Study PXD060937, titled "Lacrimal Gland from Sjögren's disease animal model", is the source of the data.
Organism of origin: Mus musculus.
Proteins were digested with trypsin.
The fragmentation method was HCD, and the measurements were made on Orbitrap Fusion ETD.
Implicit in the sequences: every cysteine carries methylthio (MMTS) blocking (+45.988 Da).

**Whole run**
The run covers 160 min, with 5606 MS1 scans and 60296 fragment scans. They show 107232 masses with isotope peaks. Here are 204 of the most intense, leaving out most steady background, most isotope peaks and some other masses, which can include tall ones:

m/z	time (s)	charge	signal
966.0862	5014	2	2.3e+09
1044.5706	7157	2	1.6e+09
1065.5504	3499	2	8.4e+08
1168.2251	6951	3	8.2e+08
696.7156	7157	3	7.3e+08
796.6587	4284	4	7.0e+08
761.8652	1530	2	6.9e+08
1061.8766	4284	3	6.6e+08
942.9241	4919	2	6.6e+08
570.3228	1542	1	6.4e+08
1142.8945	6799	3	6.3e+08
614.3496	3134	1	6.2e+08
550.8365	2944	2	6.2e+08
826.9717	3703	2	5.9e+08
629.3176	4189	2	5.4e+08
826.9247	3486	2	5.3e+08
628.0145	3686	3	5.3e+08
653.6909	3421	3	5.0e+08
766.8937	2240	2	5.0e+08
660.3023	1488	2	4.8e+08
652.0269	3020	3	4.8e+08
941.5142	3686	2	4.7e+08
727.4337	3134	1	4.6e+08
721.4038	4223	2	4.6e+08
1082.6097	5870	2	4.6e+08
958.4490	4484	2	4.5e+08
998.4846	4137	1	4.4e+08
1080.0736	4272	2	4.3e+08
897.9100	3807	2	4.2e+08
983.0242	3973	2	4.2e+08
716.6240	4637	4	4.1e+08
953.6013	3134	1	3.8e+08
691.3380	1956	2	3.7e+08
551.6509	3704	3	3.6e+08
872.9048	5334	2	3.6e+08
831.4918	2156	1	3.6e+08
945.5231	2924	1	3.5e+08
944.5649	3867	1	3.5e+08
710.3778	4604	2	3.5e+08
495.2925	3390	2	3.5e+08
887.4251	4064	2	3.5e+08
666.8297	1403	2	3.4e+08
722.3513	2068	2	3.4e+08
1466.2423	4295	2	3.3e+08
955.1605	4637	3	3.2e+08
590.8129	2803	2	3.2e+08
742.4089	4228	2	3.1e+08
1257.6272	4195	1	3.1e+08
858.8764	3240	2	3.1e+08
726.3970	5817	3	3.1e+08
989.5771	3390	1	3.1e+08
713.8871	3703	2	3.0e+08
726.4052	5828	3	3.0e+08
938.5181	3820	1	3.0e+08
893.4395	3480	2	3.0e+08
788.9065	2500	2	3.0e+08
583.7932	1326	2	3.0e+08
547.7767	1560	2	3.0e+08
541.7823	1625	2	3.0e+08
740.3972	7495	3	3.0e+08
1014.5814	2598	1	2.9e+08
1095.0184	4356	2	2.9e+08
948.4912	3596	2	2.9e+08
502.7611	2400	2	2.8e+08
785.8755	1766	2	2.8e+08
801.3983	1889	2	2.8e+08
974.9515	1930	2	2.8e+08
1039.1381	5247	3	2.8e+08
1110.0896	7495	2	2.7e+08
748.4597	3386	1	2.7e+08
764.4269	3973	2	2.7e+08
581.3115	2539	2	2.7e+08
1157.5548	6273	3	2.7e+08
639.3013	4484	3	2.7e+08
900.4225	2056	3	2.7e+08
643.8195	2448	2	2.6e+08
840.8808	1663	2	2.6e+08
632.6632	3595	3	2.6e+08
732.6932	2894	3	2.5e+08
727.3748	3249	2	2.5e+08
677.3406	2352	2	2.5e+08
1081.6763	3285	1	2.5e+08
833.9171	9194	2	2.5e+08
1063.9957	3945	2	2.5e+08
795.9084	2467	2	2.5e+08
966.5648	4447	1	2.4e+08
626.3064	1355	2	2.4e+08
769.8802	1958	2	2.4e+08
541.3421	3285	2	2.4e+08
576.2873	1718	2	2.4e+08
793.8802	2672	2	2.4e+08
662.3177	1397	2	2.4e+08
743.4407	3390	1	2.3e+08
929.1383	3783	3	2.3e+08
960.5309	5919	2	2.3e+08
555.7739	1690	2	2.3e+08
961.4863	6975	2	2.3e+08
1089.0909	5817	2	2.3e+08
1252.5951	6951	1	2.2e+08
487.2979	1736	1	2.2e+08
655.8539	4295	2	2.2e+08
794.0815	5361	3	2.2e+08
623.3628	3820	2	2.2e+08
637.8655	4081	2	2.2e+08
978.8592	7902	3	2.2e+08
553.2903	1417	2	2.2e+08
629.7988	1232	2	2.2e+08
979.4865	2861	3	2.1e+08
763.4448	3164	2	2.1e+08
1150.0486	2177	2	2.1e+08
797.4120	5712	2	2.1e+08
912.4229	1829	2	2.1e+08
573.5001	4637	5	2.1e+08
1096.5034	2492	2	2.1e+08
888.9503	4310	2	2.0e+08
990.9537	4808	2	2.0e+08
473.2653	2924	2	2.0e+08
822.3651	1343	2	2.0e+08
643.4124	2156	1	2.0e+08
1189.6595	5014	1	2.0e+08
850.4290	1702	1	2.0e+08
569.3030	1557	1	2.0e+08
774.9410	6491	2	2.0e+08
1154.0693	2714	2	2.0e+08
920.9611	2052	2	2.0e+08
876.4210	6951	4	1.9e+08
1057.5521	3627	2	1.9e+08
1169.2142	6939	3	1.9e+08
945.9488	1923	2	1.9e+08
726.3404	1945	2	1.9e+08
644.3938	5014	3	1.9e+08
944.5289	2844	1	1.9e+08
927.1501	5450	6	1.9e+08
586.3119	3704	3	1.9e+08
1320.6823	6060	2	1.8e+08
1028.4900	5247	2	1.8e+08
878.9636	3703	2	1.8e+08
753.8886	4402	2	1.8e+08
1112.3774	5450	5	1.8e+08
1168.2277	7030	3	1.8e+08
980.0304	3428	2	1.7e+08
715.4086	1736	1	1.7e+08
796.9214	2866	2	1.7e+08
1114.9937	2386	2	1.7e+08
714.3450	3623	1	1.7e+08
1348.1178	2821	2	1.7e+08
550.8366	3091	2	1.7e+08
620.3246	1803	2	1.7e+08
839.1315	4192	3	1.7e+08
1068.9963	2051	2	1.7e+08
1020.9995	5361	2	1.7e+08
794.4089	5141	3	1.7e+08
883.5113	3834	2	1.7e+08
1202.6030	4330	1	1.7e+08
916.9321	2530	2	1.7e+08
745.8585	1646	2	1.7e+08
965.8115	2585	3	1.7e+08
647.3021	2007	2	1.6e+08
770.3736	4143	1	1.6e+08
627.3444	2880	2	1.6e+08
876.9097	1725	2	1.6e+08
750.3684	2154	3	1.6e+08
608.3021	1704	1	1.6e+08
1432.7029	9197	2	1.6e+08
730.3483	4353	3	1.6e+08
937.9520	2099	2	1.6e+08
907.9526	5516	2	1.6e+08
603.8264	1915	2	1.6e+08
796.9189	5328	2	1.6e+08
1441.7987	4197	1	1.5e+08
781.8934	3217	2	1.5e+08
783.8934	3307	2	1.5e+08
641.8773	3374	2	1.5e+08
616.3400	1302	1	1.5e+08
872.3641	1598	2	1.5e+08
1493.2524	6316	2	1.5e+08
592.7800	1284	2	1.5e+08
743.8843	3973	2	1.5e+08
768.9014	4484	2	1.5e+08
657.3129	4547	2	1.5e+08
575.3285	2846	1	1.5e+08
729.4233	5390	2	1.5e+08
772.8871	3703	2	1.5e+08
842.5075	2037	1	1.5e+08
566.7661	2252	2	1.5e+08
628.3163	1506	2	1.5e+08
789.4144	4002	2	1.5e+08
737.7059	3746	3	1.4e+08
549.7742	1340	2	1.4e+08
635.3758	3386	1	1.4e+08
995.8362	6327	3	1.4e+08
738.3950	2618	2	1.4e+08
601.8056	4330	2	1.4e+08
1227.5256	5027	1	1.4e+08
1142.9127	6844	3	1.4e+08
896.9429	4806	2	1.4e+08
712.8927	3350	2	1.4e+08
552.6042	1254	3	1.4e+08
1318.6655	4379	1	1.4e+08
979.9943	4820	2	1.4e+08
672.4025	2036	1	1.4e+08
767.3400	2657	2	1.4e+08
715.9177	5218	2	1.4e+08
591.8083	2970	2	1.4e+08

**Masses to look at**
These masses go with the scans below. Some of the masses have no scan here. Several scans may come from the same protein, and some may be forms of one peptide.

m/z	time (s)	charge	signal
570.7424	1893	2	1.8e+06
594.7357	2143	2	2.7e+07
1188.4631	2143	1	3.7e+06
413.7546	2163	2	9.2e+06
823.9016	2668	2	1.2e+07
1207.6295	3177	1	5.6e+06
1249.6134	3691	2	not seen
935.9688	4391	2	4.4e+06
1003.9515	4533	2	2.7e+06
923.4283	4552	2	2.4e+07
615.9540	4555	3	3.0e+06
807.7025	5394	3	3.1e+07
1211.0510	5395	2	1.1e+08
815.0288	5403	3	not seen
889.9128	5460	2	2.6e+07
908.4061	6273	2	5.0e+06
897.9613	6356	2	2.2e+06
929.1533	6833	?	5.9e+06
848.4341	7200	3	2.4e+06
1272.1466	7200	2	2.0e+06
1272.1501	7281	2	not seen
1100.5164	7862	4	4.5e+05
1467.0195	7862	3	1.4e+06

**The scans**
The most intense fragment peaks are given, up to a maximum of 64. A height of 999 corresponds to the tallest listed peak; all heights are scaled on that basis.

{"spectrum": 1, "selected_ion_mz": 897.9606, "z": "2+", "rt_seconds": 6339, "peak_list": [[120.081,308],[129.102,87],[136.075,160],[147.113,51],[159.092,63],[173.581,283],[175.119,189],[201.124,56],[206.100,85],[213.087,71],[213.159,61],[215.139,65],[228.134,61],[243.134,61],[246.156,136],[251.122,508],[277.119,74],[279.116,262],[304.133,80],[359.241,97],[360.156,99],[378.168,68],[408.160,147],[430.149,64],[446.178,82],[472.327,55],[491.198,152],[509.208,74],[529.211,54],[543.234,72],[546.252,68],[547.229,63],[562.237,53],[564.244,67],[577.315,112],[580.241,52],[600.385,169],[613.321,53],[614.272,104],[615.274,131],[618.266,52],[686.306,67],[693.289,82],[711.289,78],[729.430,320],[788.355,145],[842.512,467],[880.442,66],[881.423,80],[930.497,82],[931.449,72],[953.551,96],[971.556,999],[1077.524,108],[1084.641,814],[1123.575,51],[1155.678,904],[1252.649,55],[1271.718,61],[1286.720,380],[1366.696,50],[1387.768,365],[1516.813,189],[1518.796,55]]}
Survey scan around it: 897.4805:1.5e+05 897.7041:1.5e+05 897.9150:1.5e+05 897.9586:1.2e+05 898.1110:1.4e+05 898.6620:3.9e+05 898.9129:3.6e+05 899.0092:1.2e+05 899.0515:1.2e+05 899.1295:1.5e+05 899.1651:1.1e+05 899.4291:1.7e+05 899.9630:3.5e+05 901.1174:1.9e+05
Shortlist:
- MFETMAIEIEQLLAR (prob. 0.99)
Peak labels: y1 = 175.119, y2 = 246.156, y3 = 359.241, y4 = 472.327, y5 = 600.385, y6 = 729.430, y7 = 842.512, y8 = 971.556, y9 = 1084.641, y10 = 1155.678, y11 = 1286.720, y12 = 1387.768, y13 = 1516.813, b2 = 279.116, b3 = 408.160, b4 = 509.208, b6 = 711.289, y8-H2O = 953.551, b4-H2O = 491.198, a2 = 251.122, IE-CO internal = 215.139, IE internal = 243.134, FE internal = 277.119, TMA internal = 304.133, FET-H2O internal = 360.156, FET internal = 378.168, imm(F) = 120.081

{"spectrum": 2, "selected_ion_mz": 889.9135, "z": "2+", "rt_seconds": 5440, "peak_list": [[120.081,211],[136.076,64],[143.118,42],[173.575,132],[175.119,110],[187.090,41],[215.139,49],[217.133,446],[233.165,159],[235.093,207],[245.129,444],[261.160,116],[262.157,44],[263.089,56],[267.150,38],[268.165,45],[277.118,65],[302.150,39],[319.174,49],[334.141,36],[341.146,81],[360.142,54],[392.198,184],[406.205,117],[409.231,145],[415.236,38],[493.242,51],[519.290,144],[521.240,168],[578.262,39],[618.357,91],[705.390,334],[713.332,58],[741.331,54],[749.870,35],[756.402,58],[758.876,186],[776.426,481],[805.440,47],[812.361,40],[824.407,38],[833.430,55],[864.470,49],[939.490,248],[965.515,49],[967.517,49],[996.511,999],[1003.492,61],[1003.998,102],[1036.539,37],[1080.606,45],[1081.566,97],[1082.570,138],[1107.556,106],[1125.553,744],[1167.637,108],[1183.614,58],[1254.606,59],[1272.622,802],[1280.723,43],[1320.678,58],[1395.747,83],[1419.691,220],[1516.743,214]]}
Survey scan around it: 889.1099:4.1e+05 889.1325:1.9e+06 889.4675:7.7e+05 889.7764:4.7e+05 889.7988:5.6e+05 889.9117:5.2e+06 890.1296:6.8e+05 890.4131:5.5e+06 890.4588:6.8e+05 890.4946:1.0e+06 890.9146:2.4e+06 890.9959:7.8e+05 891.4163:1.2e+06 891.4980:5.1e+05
Shortlist:
- CLPFFEGYASVLSGSR (prob. 0.99)
Peak labels: y1 = 175.119, y3 = 319.174, y4 = 406.205, y5 = 519.290, y6 = 618.357, y7 = 705.390, y8 = 776.426, y9 = 939.490, y10 = 996.511, y11 = 1125.553, y12 = 1272.622, y13 = 1419.691, y14 = 1516.743, y14++ = 758.876, b2 = 263.089, b3 = 360.142, y3-NH3 = 302.150, y12-H2O = 1254.606, y14-H2O++ = 749.870, a2 = 235.093, PF-CO internal = 217.133, PF internal = 245.129, FE internal = 277.118, FEG internal = 334.141, PFF internal = 392.198, PFFE internal = 521.240, PFFEG internal = 578.262, imm(F) = 120.081, imm(Y) = 136.076

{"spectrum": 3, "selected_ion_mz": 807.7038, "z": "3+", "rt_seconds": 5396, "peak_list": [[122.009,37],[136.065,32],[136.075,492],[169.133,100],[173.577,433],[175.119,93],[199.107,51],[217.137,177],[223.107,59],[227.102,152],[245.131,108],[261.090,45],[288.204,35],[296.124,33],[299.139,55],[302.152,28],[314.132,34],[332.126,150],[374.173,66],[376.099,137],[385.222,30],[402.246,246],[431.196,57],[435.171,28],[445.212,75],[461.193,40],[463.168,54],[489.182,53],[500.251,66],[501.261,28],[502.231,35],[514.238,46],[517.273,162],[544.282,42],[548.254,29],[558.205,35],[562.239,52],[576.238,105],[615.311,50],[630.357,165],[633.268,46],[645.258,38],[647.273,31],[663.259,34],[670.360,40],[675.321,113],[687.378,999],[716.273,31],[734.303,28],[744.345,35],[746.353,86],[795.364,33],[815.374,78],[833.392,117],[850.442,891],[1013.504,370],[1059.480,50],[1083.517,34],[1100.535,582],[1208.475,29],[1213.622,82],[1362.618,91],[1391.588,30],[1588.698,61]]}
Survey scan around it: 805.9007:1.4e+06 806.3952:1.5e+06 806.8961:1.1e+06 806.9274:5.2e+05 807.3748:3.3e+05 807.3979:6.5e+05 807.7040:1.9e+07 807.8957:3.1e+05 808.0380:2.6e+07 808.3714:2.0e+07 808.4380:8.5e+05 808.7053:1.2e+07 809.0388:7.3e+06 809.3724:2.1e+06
Shortlist:
- IMEAMVASPECLSYYGLDNIR (prob. 0.99)
Peak labels: y1 = 175.119, y2 = 288.204, y3 = 402.246, y4 = 517.273, y5 = 630.357, y6 = 687.378, y7 = 850.442, y8 = 1013.504, y9 = 1100.535, y10 = 1213.622, y11 = 1362.618, y13 = 1588.698, b2 = 245.131, b3 = 374.173, b4 = 445.212, b6 = 675.321, b7 = 746.353, b8 = 833.392, b10 = 1059.480, b11 = 1208.475, y3-NH3 = 385.222, y4-NH3 = 500.251, y9-NH3 = 1083.517, b8-H2O = 815.374, a2 = 217.137, PE-CO internal = 199.107, PE internal = 227.102, ME internal = 261.090, SPE-H2O internal = 296.124, AMV internal = 302.152, SPE internal = 314.132, MEA internal = 332.126, PEC internal = 376.099, EAMV internal = 431.196, MEAM internal = 463.168, PECL internal = 489.182, imm(Y) = 136.075

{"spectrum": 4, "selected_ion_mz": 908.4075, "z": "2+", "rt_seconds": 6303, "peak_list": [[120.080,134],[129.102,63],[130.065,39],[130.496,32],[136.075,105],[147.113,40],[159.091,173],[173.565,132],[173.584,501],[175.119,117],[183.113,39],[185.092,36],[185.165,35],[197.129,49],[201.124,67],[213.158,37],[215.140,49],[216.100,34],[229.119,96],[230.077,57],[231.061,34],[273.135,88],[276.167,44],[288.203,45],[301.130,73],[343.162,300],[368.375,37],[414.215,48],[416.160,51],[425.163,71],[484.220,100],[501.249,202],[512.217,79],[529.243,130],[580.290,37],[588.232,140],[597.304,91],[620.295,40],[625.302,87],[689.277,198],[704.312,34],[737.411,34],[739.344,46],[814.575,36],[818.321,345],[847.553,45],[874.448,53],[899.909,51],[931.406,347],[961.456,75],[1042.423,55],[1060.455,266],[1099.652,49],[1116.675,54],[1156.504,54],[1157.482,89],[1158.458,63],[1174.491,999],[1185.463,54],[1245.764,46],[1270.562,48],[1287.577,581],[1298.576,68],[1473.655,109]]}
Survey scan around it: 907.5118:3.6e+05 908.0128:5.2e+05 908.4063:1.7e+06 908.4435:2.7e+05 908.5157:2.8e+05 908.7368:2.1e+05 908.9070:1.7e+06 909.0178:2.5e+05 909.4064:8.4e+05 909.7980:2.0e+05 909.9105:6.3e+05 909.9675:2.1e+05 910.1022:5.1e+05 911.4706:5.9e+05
Shortlist:
- LDNWLNELETYCTR (prob. 0.99)
Peak labels: y1 = 175.119, y2 = 276.167, y3 = 425.163, y4 = 588.232, y5 = 689.277, y6 = 818.321, y7 = 931.406, y8 = 1060.455, y9 = 1174.491, y10 = 1287.577, y11 = 1473.655, b2 = 229.119, b3 = 343.162, b4 = 529.243, y10-NH3 = 1270.562, b4-NH3 = 512.217, b5-NH3 = 625.302, b6-NH3 = 739.344, a2 = 201.124, a4 = 501.249, DN internal = 230.077, NW-CO internal = 273.135, NW internal = 301.130, NWL internal = 414.215, DNW internal = 416.160, imm(Y) = 136.075, imm(W) = 159.091

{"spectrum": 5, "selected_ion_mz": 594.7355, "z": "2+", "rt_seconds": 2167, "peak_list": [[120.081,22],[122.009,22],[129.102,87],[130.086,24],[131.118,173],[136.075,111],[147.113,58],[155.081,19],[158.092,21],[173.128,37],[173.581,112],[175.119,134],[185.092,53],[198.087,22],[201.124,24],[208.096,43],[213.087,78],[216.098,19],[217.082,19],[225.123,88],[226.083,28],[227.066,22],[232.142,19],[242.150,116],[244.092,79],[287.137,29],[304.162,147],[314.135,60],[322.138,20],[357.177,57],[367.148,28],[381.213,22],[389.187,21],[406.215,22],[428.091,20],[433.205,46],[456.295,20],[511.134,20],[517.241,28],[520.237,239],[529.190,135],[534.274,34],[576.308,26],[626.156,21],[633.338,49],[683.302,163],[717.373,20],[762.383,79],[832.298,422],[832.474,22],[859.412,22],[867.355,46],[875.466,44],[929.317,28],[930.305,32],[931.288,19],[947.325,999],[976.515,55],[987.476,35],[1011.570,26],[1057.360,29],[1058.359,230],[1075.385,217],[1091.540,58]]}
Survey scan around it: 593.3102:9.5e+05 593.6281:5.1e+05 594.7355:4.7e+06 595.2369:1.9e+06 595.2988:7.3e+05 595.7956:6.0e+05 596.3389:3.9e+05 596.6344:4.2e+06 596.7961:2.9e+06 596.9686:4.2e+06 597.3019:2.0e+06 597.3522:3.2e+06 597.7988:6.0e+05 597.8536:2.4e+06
Shortlist:
- IQDCYSEER (prob. 0.99)
Peak labels: y1 = 175.119, y2 = 304.162, y3 = 433.205, y4 = 520.237, y5 = 683.302, y6 = 832.298, y7 = 947.325, y8 = 1075.385, b2 = 242.150, b3 = 357.177, y1-NH3 = 158.092, y2-NH3 = 287.137, y7-H2O = 929.317, y7-NH3 = 930.305, y8-NH3 = 1058.359, y8-H2O++ = 529.190, b2-NH3 = 225.123, QD-CO internal = 216.098, SE internal = 217.082, QD internal = 244.092, imm(Y) = 136.075

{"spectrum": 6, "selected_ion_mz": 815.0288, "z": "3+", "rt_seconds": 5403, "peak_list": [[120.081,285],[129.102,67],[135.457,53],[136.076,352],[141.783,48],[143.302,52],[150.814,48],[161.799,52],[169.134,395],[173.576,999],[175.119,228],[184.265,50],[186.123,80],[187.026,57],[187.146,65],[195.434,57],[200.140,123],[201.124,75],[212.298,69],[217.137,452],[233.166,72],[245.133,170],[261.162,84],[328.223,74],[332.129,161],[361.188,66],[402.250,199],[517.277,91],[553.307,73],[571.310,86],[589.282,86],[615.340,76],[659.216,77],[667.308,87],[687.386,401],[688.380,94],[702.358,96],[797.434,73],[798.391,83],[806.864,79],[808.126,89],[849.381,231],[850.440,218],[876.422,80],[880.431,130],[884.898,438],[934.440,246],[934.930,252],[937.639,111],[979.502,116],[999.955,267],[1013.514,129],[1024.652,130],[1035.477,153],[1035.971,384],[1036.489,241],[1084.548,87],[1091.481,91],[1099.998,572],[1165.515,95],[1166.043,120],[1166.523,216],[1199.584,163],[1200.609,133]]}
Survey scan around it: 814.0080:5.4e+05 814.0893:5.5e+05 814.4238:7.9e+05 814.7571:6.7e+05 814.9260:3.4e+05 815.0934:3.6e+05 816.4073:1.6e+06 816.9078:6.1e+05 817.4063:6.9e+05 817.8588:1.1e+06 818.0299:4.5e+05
Compared with scan 3, this peptide measures about 21.97 Da heavier. The peaks in common include that scan's b2, y1, y3, y4, y6, y7 and y8.
Shortlist:
- IMEAMVASPECLSYYGLDNIR and a sodium ion in place of a proton (+21.982 Da), position not fixed by the fragments (prob. 0.90)
Peak labels: y1 = 175.119, y3 = 402.250, y4 = 517.277, y6 = 687.386, y7 = 850.440, y8 = 1013.514, y14++ = 849.381, y15++ = 884.898, y16++ = 934.440, y17++ = 999.955, y18++ = 1035.477, y19++ = 1099.998, y20++ = 1165.515, b2 = 245.133, y19-NH3++ = 1091.481, a2 = 217.137, MEA internal = 332.129, imm(Y) = 136.076

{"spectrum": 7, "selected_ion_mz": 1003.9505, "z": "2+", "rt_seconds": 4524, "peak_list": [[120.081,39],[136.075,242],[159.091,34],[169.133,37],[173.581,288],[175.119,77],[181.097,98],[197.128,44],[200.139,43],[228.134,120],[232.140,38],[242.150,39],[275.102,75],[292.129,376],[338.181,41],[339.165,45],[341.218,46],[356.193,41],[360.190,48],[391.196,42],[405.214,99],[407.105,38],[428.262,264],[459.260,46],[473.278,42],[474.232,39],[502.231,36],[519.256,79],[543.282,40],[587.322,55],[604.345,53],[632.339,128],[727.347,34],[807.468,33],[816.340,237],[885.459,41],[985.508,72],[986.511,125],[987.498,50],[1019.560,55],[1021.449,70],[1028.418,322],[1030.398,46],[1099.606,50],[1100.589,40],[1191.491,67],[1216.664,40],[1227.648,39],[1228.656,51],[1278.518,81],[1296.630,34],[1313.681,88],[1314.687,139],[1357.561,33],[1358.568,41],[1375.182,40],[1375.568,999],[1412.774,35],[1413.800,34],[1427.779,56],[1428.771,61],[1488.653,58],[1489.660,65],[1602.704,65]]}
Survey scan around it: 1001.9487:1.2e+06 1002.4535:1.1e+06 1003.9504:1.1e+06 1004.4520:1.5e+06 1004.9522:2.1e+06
Shortlist:
- YQLNLPSYPDTECVYR (prob. 0.99)
Peak labels: y1 = 175.119, y2 = 338.181, y6 = 816.340, y8 = 1028.418, y9 = 1191.491, y10 = 1278.518, y11 = 1375.568, y12 = 1488.653, y13 = 1602.704, b2 = 292.129, b3 = 405.214, b4 = 519.256, b5 = 632.339, y11-H2O = 1357.561, b2-NH3 = 275.102, b4-NH3 = 502.231, a5 = 604.345, LN-CO internal = 200.139, LN internal = 228.134, QL internal = 242.150, LNL internal = 341.218, QLN internal = 356.193, imm(Y) = 136.075, y11-H2O isotope = 1358.568, y12 isotope = 1489.660
Looks chimeric with: ACADATLSQITNNIDPVGR (2+, m/z 1002.98): y2 = 232.140, b4 = 407.105, y4 = 428.262, y9 = 985.508, y12 = 1313.681

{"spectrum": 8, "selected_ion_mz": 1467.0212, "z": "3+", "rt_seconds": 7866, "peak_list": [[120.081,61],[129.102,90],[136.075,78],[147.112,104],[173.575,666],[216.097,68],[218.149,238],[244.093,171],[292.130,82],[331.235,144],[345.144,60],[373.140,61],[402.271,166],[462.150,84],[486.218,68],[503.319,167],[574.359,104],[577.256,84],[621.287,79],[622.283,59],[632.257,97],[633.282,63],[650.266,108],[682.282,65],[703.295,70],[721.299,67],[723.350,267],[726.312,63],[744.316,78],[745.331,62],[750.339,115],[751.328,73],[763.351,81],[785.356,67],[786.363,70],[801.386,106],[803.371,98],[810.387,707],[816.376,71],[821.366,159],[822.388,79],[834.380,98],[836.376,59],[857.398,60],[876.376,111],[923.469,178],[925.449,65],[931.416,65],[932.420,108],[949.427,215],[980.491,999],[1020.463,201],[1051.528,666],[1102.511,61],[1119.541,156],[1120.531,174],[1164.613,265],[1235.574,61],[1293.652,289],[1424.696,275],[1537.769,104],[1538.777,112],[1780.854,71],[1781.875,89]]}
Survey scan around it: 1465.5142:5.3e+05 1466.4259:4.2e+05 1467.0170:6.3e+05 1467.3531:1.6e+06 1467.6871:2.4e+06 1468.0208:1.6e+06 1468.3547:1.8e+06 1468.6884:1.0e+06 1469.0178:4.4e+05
Shortlist:
- YLSQEEAQAVDQELFNEYQFSVDQLMELAGLSCATAIAK (prob. 0.99)
Peak labels: y1 = 147.112, y2 = 218.149, y3 = 331.235, y4 = 402.271, y5 = 503.319, y6 = 574.359, y7 = 723.350, y8 = 810.387, y9 = 923.469, y10 = 980.491, y11 = 1051.528, y12 = 1164.613, y13 = 1293.652, y14 = 1424.696, y15 = 1537.769, y17 = 1780.854, b5 = 621.287, b6 = 750.339, b7 = 821.366, b8 = 949.427, b9 = 1020.463, b10 = 1119.541, y1-H2O = 129.102, b8-H2O = 931.416, b10-NH3 = 1102.511, SQ internal = 216.097, DQ internal = 244.093, YQ internal = 292.130, DQEL internal = 486.218, imm(F) = 120.081, imm(Y) = 136.075, y15 isotope = 1538.777

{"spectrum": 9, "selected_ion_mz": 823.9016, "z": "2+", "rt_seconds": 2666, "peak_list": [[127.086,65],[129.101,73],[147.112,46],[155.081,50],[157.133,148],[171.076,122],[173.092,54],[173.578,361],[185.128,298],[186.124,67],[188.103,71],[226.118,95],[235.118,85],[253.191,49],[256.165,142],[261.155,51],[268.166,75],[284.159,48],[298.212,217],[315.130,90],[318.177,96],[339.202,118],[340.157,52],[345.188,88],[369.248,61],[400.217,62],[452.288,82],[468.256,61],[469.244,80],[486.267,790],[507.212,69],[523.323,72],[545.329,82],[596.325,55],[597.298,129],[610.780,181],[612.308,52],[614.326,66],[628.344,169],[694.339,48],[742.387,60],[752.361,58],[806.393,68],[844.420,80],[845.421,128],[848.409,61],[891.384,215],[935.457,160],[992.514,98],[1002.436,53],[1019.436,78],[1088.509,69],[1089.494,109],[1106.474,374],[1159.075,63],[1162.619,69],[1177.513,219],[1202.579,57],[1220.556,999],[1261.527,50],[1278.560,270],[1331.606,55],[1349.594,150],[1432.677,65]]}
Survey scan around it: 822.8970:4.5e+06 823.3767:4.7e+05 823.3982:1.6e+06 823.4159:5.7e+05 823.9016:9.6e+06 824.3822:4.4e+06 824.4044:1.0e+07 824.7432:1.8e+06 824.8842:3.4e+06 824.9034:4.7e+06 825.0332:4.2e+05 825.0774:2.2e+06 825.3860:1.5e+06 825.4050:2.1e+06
Shortlist:
- ALLATASQCQQPAGNK (prob. 0.99)
Peak labels: y1 = 147.112, y2 = 261.155, y3 = 318.177, y5 = 486.267, y6 = 614.326, y7 = 742.387, y8 = 891.384, y9 = 1019.436, y10 = 1106.474, y11 = 1177.513, y12 = 1278.560, y13 = 1349.594, b2 = 185.128, b3 = 298.212, b4 = 369.248, y1-H2O = 129.101, y5-NH3 = 469.244, y6-NH3 = 597.298, y12-NH3 = 1261.527, b5-H2O = 452.288, b6-H2O = 523.323, a2 = 157.133, AT-H2O internal = 155.081, AT internal = 173.092, QP internal = 226.118

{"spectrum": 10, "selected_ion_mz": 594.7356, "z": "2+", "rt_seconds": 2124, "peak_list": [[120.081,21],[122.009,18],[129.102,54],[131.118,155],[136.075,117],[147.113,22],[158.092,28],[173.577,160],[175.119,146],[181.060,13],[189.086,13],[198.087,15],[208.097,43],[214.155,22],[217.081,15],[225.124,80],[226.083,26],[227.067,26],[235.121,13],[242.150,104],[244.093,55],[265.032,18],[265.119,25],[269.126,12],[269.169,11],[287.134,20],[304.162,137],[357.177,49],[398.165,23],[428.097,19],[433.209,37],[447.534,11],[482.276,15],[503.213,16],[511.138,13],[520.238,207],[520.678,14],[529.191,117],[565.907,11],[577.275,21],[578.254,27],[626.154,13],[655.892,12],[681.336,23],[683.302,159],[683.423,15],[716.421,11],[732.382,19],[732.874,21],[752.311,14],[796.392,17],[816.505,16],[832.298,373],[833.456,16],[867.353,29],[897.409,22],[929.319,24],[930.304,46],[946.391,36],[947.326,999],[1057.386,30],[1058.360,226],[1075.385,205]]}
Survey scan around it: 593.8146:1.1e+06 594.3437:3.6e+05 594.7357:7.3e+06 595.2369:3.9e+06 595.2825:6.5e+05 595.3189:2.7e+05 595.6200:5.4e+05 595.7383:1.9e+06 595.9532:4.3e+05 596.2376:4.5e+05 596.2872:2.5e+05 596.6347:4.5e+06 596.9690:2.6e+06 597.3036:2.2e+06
The same precursor as scan 5. Shared peaks include scan 5's y1, y2, y3, y4, y5, y6, y7 and y8.
Shortlist:
- IQDCYSEER (prob. 0.99)
Peak labels: y1 = 175.119, y2 = 304.162, y3 = 433.209, y4 = 520.238, y5 = 683.302, y6 = 832.298, y7 = 947.326, y8 = 1075.385, b2 = 242.150, b3 = 357.177, y1-NH3 = 158.092, y2-NH3 = 287.134, y4-NH3 = 503.213, y7-H2O = 929.319, y7-NH3 = 930.304, y8-NH3 = 1058.360, y8-H2O++ = 529.191, b2-NH3 = 225.124, a2 = 214.155, SE-CO internal = 189.086, SE internal = 217.081, QD internal = 244.093, DC internal = 265.032, DCY internal = 428.097, imm(Y) = 136.075

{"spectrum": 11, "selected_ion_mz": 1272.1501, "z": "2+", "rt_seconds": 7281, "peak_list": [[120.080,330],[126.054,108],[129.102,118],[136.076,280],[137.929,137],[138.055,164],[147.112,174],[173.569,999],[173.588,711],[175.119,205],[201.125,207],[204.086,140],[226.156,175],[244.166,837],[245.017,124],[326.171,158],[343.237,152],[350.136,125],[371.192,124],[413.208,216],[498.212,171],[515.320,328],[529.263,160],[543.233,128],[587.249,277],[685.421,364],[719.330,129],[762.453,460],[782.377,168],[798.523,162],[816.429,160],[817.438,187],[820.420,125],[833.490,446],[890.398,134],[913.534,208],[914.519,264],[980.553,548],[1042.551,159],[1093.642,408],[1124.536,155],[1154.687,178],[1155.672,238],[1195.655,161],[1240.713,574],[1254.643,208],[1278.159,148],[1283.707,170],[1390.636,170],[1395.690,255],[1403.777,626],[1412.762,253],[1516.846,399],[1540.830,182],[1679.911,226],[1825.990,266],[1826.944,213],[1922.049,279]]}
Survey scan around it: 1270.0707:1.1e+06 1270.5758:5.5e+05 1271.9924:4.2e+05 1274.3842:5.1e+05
Shortlist:
- ASLDSMLGDLEQELQDLGIATVPK (prob. 0.99)
Peak labels: y1 = 147.112, y2 = 244.166, y3 = 343.237, y5 = 515.320, y7 = 685.421, y8 = 798.523, y9 = 913.534, y11 = 1154.687, y12 = 1283.707, y14 = 1540.830, y17 = 1825.990, b9 = 890.398, y1-H2O = 129.102, y2-H2O = 226.156, y18-NH3 = 1922.049, b6-H2O = 587.249, LEQ internal = 371.192
Looks chimeric with: DPLPTVNQYLYFLFAPTLIYR (2+, m/z 1272.68): y1 = 175.119, b3 = 326.171, y6 = 762.453, y7 = 833.490, y9 = 1093.642, y10 = 1240.713, y11 = 1403.777

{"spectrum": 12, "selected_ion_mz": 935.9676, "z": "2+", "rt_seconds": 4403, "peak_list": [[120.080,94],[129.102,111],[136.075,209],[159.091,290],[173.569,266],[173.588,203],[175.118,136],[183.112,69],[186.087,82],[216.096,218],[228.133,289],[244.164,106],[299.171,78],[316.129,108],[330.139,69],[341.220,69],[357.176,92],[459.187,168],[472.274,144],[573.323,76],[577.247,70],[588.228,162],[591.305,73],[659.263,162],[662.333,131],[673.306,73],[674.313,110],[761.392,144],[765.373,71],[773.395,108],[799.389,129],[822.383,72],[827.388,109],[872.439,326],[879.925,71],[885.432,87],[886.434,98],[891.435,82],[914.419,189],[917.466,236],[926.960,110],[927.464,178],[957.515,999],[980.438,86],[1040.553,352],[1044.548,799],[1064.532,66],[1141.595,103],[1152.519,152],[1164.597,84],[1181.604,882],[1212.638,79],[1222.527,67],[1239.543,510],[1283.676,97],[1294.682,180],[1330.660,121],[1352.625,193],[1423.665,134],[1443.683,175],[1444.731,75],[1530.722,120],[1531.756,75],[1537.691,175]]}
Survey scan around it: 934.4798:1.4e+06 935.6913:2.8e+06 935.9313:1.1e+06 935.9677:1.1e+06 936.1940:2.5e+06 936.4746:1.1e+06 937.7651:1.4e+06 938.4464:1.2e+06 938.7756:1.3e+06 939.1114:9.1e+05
Shortlist:
- LNLSCIHSPVVNELMR (prob. 0.99)
Peak labels: y1 = 175.118, y5 = 662.333, y6 = 761.392, y8 = 957.515, y9 = 1044.548, y10 = 1181.604, y10++ = 591.305, y11 = 1294.682, y12 = 1443.683, y13 = 1530.722, b2 = 228.133, b3 = 341.220, b5 = 577.247, b7 = 827.388, b8 = 914.419, b6-NH3 = 673.306, a7 = 799.389, p-H2O++ = 926.960, p-NH3++ = 927.464, NEL internal = 357.176

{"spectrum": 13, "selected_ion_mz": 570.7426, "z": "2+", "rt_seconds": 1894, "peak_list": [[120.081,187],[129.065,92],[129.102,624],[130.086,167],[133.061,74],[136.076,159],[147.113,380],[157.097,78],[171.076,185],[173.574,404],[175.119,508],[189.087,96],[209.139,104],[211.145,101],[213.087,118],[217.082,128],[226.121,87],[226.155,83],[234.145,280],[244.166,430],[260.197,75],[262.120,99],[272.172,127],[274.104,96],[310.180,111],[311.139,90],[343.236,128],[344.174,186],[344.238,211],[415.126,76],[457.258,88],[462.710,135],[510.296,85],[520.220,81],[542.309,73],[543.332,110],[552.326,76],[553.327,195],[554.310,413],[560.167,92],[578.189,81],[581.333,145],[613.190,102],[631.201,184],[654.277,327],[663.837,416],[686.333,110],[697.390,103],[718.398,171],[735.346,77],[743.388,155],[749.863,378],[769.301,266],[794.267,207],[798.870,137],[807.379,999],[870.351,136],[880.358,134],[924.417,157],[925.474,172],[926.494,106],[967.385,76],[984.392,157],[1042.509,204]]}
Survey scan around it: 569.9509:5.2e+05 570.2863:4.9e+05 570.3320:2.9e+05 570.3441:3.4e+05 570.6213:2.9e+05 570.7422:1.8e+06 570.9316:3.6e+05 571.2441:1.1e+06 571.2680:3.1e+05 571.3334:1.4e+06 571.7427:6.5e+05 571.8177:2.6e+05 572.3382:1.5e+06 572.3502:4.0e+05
Shortlist:
- TDGCHAYLSK (prob. 0.99)
Peak labels: y1 = 147.113, y2 = 234.145, y4 = 510.296, y5 = 581.333, y6 = 718.398, y8 = 924.417, y8++ = 462.710, y9++ = 520.220, b2 = 217.082, b3 = 274.104, b5 = 560.167, b6 = 631.201, b7 = 794.267, y1-H2O = 129.102, y1-NH3 = 130.086, b6-H2O = 613.190, a2 = 189.087, GCHA internal = 415.126, imm(Y) = 136.076

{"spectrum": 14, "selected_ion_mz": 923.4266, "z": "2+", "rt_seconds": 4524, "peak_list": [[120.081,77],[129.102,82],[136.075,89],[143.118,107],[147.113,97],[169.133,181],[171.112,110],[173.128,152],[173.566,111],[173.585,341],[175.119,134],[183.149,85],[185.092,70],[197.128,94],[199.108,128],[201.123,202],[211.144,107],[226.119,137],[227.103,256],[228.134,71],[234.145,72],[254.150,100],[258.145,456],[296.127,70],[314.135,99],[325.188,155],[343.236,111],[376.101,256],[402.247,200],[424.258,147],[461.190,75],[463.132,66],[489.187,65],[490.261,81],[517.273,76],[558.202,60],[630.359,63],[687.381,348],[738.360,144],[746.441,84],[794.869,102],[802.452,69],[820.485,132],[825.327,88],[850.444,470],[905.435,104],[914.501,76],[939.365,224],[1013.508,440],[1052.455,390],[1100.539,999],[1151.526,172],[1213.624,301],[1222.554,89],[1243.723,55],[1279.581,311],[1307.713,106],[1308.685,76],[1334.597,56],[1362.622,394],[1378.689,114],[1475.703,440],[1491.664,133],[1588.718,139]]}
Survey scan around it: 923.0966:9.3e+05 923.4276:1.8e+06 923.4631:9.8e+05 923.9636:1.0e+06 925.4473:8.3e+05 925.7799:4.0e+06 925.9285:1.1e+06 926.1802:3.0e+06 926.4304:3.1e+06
Compared with scan 3, the neutral mass is about 575.25 Da lighter. The peaks in common include scan 3's y5, y6, y7, y8, y9, y10, y11 and y13. Moved by the same mass: that scan's b8 to 258.145 (b3 here).
Shortlist:
- VASPECLSYYGLDNIR (prob. 0.99)
Peak labels: y1 = 175.119, y3 = 402.247, y4 = 517.273, y5 = 630.359, y6 = 687.381, y7 = 850.444, y8 = 1013.508, y9 = 1100.539, y10 = 1213.624, y11 = 1362.622, y12 = 1491.664, y13 = 1588.718, y13++ = 794.869, b2 = 171.112, b3 = 258.145, a2 = 143.118, LS-CO internal = 173.128, SP internal = 185.092, PE-CO internal = 199.108, LS internal = 201.123, PE internal = 227.103, NI internal = 228.134, SPE-H2O internal = 296.127, SPE internal = 314.135, PEC internal = 376.101, SPEC internal = 463.132, PECL internal = 489.187, imm(Y) = 136.075

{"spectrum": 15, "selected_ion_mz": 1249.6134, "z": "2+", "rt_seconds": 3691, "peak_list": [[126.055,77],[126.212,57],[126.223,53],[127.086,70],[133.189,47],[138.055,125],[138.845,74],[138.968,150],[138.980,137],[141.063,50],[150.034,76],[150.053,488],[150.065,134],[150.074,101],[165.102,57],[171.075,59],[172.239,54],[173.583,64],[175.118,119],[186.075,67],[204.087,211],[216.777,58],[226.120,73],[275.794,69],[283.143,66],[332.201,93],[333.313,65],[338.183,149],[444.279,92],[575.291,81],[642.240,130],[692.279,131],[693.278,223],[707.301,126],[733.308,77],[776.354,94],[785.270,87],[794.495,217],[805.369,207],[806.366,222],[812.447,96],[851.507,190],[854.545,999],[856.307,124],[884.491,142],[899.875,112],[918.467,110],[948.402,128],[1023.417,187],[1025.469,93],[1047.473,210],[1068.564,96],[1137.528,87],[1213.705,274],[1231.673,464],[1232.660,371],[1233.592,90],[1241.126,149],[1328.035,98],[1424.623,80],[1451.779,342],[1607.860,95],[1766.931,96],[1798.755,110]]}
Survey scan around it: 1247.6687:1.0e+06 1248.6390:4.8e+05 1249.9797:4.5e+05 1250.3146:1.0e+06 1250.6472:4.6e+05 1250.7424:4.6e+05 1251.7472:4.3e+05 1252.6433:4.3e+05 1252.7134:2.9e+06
Shortlist:
- MAEYTHSAGVPSLNAALMHTLQR (prob. 0.60)
Peak labels: y1 = 175.118, y13 = 1451.779, y15 = 1607.860, b6 = 733.308, b9 = 948.402, b10 = 1047.473, p-NH3++ = 1241.126

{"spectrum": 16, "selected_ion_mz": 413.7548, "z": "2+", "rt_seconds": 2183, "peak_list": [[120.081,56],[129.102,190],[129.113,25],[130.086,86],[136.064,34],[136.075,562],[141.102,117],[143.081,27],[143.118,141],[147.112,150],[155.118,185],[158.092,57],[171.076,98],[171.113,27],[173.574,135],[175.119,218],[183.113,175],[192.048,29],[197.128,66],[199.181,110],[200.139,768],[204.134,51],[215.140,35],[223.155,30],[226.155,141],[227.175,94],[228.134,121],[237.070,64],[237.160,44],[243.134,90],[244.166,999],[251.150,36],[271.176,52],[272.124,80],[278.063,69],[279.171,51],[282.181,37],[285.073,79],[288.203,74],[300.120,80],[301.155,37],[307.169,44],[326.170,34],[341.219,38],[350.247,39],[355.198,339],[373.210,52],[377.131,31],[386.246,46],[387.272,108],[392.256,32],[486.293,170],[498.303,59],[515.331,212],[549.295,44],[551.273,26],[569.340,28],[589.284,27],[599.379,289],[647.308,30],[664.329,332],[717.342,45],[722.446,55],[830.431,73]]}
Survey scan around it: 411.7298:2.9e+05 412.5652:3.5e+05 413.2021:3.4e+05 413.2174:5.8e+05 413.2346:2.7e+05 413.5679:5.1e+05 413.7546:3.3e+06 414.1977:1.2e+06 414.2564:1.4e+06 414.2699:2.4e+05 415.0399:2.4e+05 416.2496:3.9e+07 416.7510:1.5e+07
Shortlist:
- NILLEPK (prob. 0.99)
Peak labels: y1 = 147.112, y2 = 244.166, y3 = 373.210, y4 = 486.293, y5 = 599.379, b2 = 228.134, b3 = 341.219, y1-H2O = 129.102, y1-NH3 = 130.086, y2-H2O = 226.155, y3-H2O = 355.198, a2 = 200.139

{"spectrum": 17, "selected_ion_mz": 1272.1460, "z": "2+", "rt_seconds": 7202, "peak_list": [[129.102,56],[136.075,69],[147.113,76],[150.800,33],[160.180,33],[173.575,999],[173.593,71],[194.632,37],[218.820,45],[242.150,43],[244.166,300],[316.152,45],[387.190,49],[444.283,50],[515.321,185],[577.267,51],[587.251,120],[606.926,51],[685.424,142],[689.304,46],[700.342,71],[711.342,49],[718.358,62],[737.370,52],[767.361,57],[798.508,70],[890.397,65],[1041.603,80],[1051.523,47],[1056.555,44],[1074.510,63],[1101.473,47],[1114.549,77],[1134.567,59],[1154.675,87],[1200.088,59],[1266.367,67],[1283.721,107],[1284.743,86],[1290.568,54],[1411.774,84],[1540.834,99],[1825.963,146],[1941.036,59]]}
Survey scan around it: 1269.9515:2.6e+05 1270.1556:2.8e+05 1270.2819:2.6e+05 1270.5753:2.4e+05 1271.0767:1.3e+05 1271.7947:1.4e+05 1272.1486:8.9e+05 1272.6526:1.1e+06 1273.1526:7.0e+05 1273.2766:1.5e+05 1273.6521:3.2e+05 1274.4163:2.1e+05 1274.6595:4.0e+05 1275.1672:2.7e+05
Same precursor as scan 11. Shared peaks include that scan's y2, y5, y7, y8, y11, y12, y14 and y17.
Shortlist:
- ASLDSMLGDLEQELQDLGIATVPK (prob. 0.99)
Peak labels: y1 = 147.113, y2 = 244.166, y4 = 444.283, y5 = 515.321, y7 = 685.424, y8 = 798.508, y10 = 1041.603, y11 = 1154.675, y12 = 1283.721, y13 = 1411.774, y14 = 1540.834, y17 = 1825.963, b4 = 387.190, b7 = 718.358, b9 = 890.397, y1-H2O = 129.102, b6-H2O = 587.251, b7-H2O = 700.342, LQ internal = 242.150, SLD internal = 316.152

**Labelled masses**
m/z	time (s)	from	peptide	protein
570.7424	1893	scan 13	TDGCHAYLSK	Cap1
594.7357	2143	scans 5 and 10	IQDCYSEER	a variant or close relative of Scgb2b20
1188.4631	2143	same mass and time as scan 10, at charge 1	IQDCYSEER	a variant or close relative of Scgb2b20
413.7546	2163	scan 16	NILLEPK	Scgb2b20
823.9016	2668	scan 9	ALLATASQCQQPAGNK	Cap1
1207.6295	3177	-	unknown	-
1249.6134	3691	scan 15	MAEYTHSAGVPSLNAALMHTLQR (uncertain)	Gosr1, if the peptide is right
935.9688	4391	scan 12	LNLSCIHSPVVNELMR	Nop58
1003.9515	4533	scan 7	YQLNLPSYPDTECVYR	Naxe
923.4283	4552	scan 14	VASPECLSYYGLDNIR	Scgb2b20
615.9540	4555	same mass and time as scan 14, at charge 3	VASPECLSYYGLDNIR	Scgb2b20
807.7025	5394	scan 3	IMEAMVASPECLSYYGLDNIR	Scgb2b20
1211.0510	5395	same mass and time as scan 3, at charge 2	IMEAMVASPECLSYYGLDNIR	Scgb2b20
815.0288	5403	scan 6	IMEAMVASPECLSYYGLDNIR and a sodium ion in place of a proton (+21.982 Da), position not fixed by the fragments	Scgb2b20
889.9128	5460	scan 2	CLPFFEGYASVLSGSR	Scgb2b20
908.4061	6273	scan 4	LDNWLNELETYCTR	Rab18
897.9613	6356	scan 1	MFETMAIEIEQLLAR	Gosr1
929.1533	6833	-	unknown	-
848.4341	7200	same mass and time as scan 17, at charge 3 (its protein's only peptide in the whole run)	ASLDSMLGDLEQELQDLGIATVPK	Lpxn (rests on one peptide)
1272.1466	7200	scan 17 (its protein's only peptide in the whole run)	ASLDSMLGDLEQELQDLGIATVPK	Lpxn (rests on one peptide)
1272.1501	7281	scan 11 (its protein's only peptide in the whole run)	ASLDSMLGDLEQELQDLGIATVPK	Lpxn (rests on one peptide)
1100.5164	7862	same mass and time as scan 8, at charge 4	YLSQEEAQAVDQELFNEYQFSVDQLMELAGLSCATAIAK	Naxe
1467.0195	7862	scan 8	YLSQEEAQAVDQELFNEYQFSVDQLMELAGLSCATAIAK	Naxe

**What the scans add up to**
- Scans 2, 3, 5, 6, 10, 14 and 16: 5 peptides of Secretoglobin family 2B member 20 (Scgb2b20, Q9JI02) or of its close relatives.
- Scans 7 and 8: 2 peptides of NAD(P)H-hydrate epimerase (Naxe, Q8K4Z3). These scans cover residues 53-91 and 265-280 of its 282 residues.
- Scans 9 and 13: 2 peptides of Adenylyl cyclase-associated protein 1 (Cap1, P40124). These scans cover residues 84-99 and 412-421 of its 474 residues.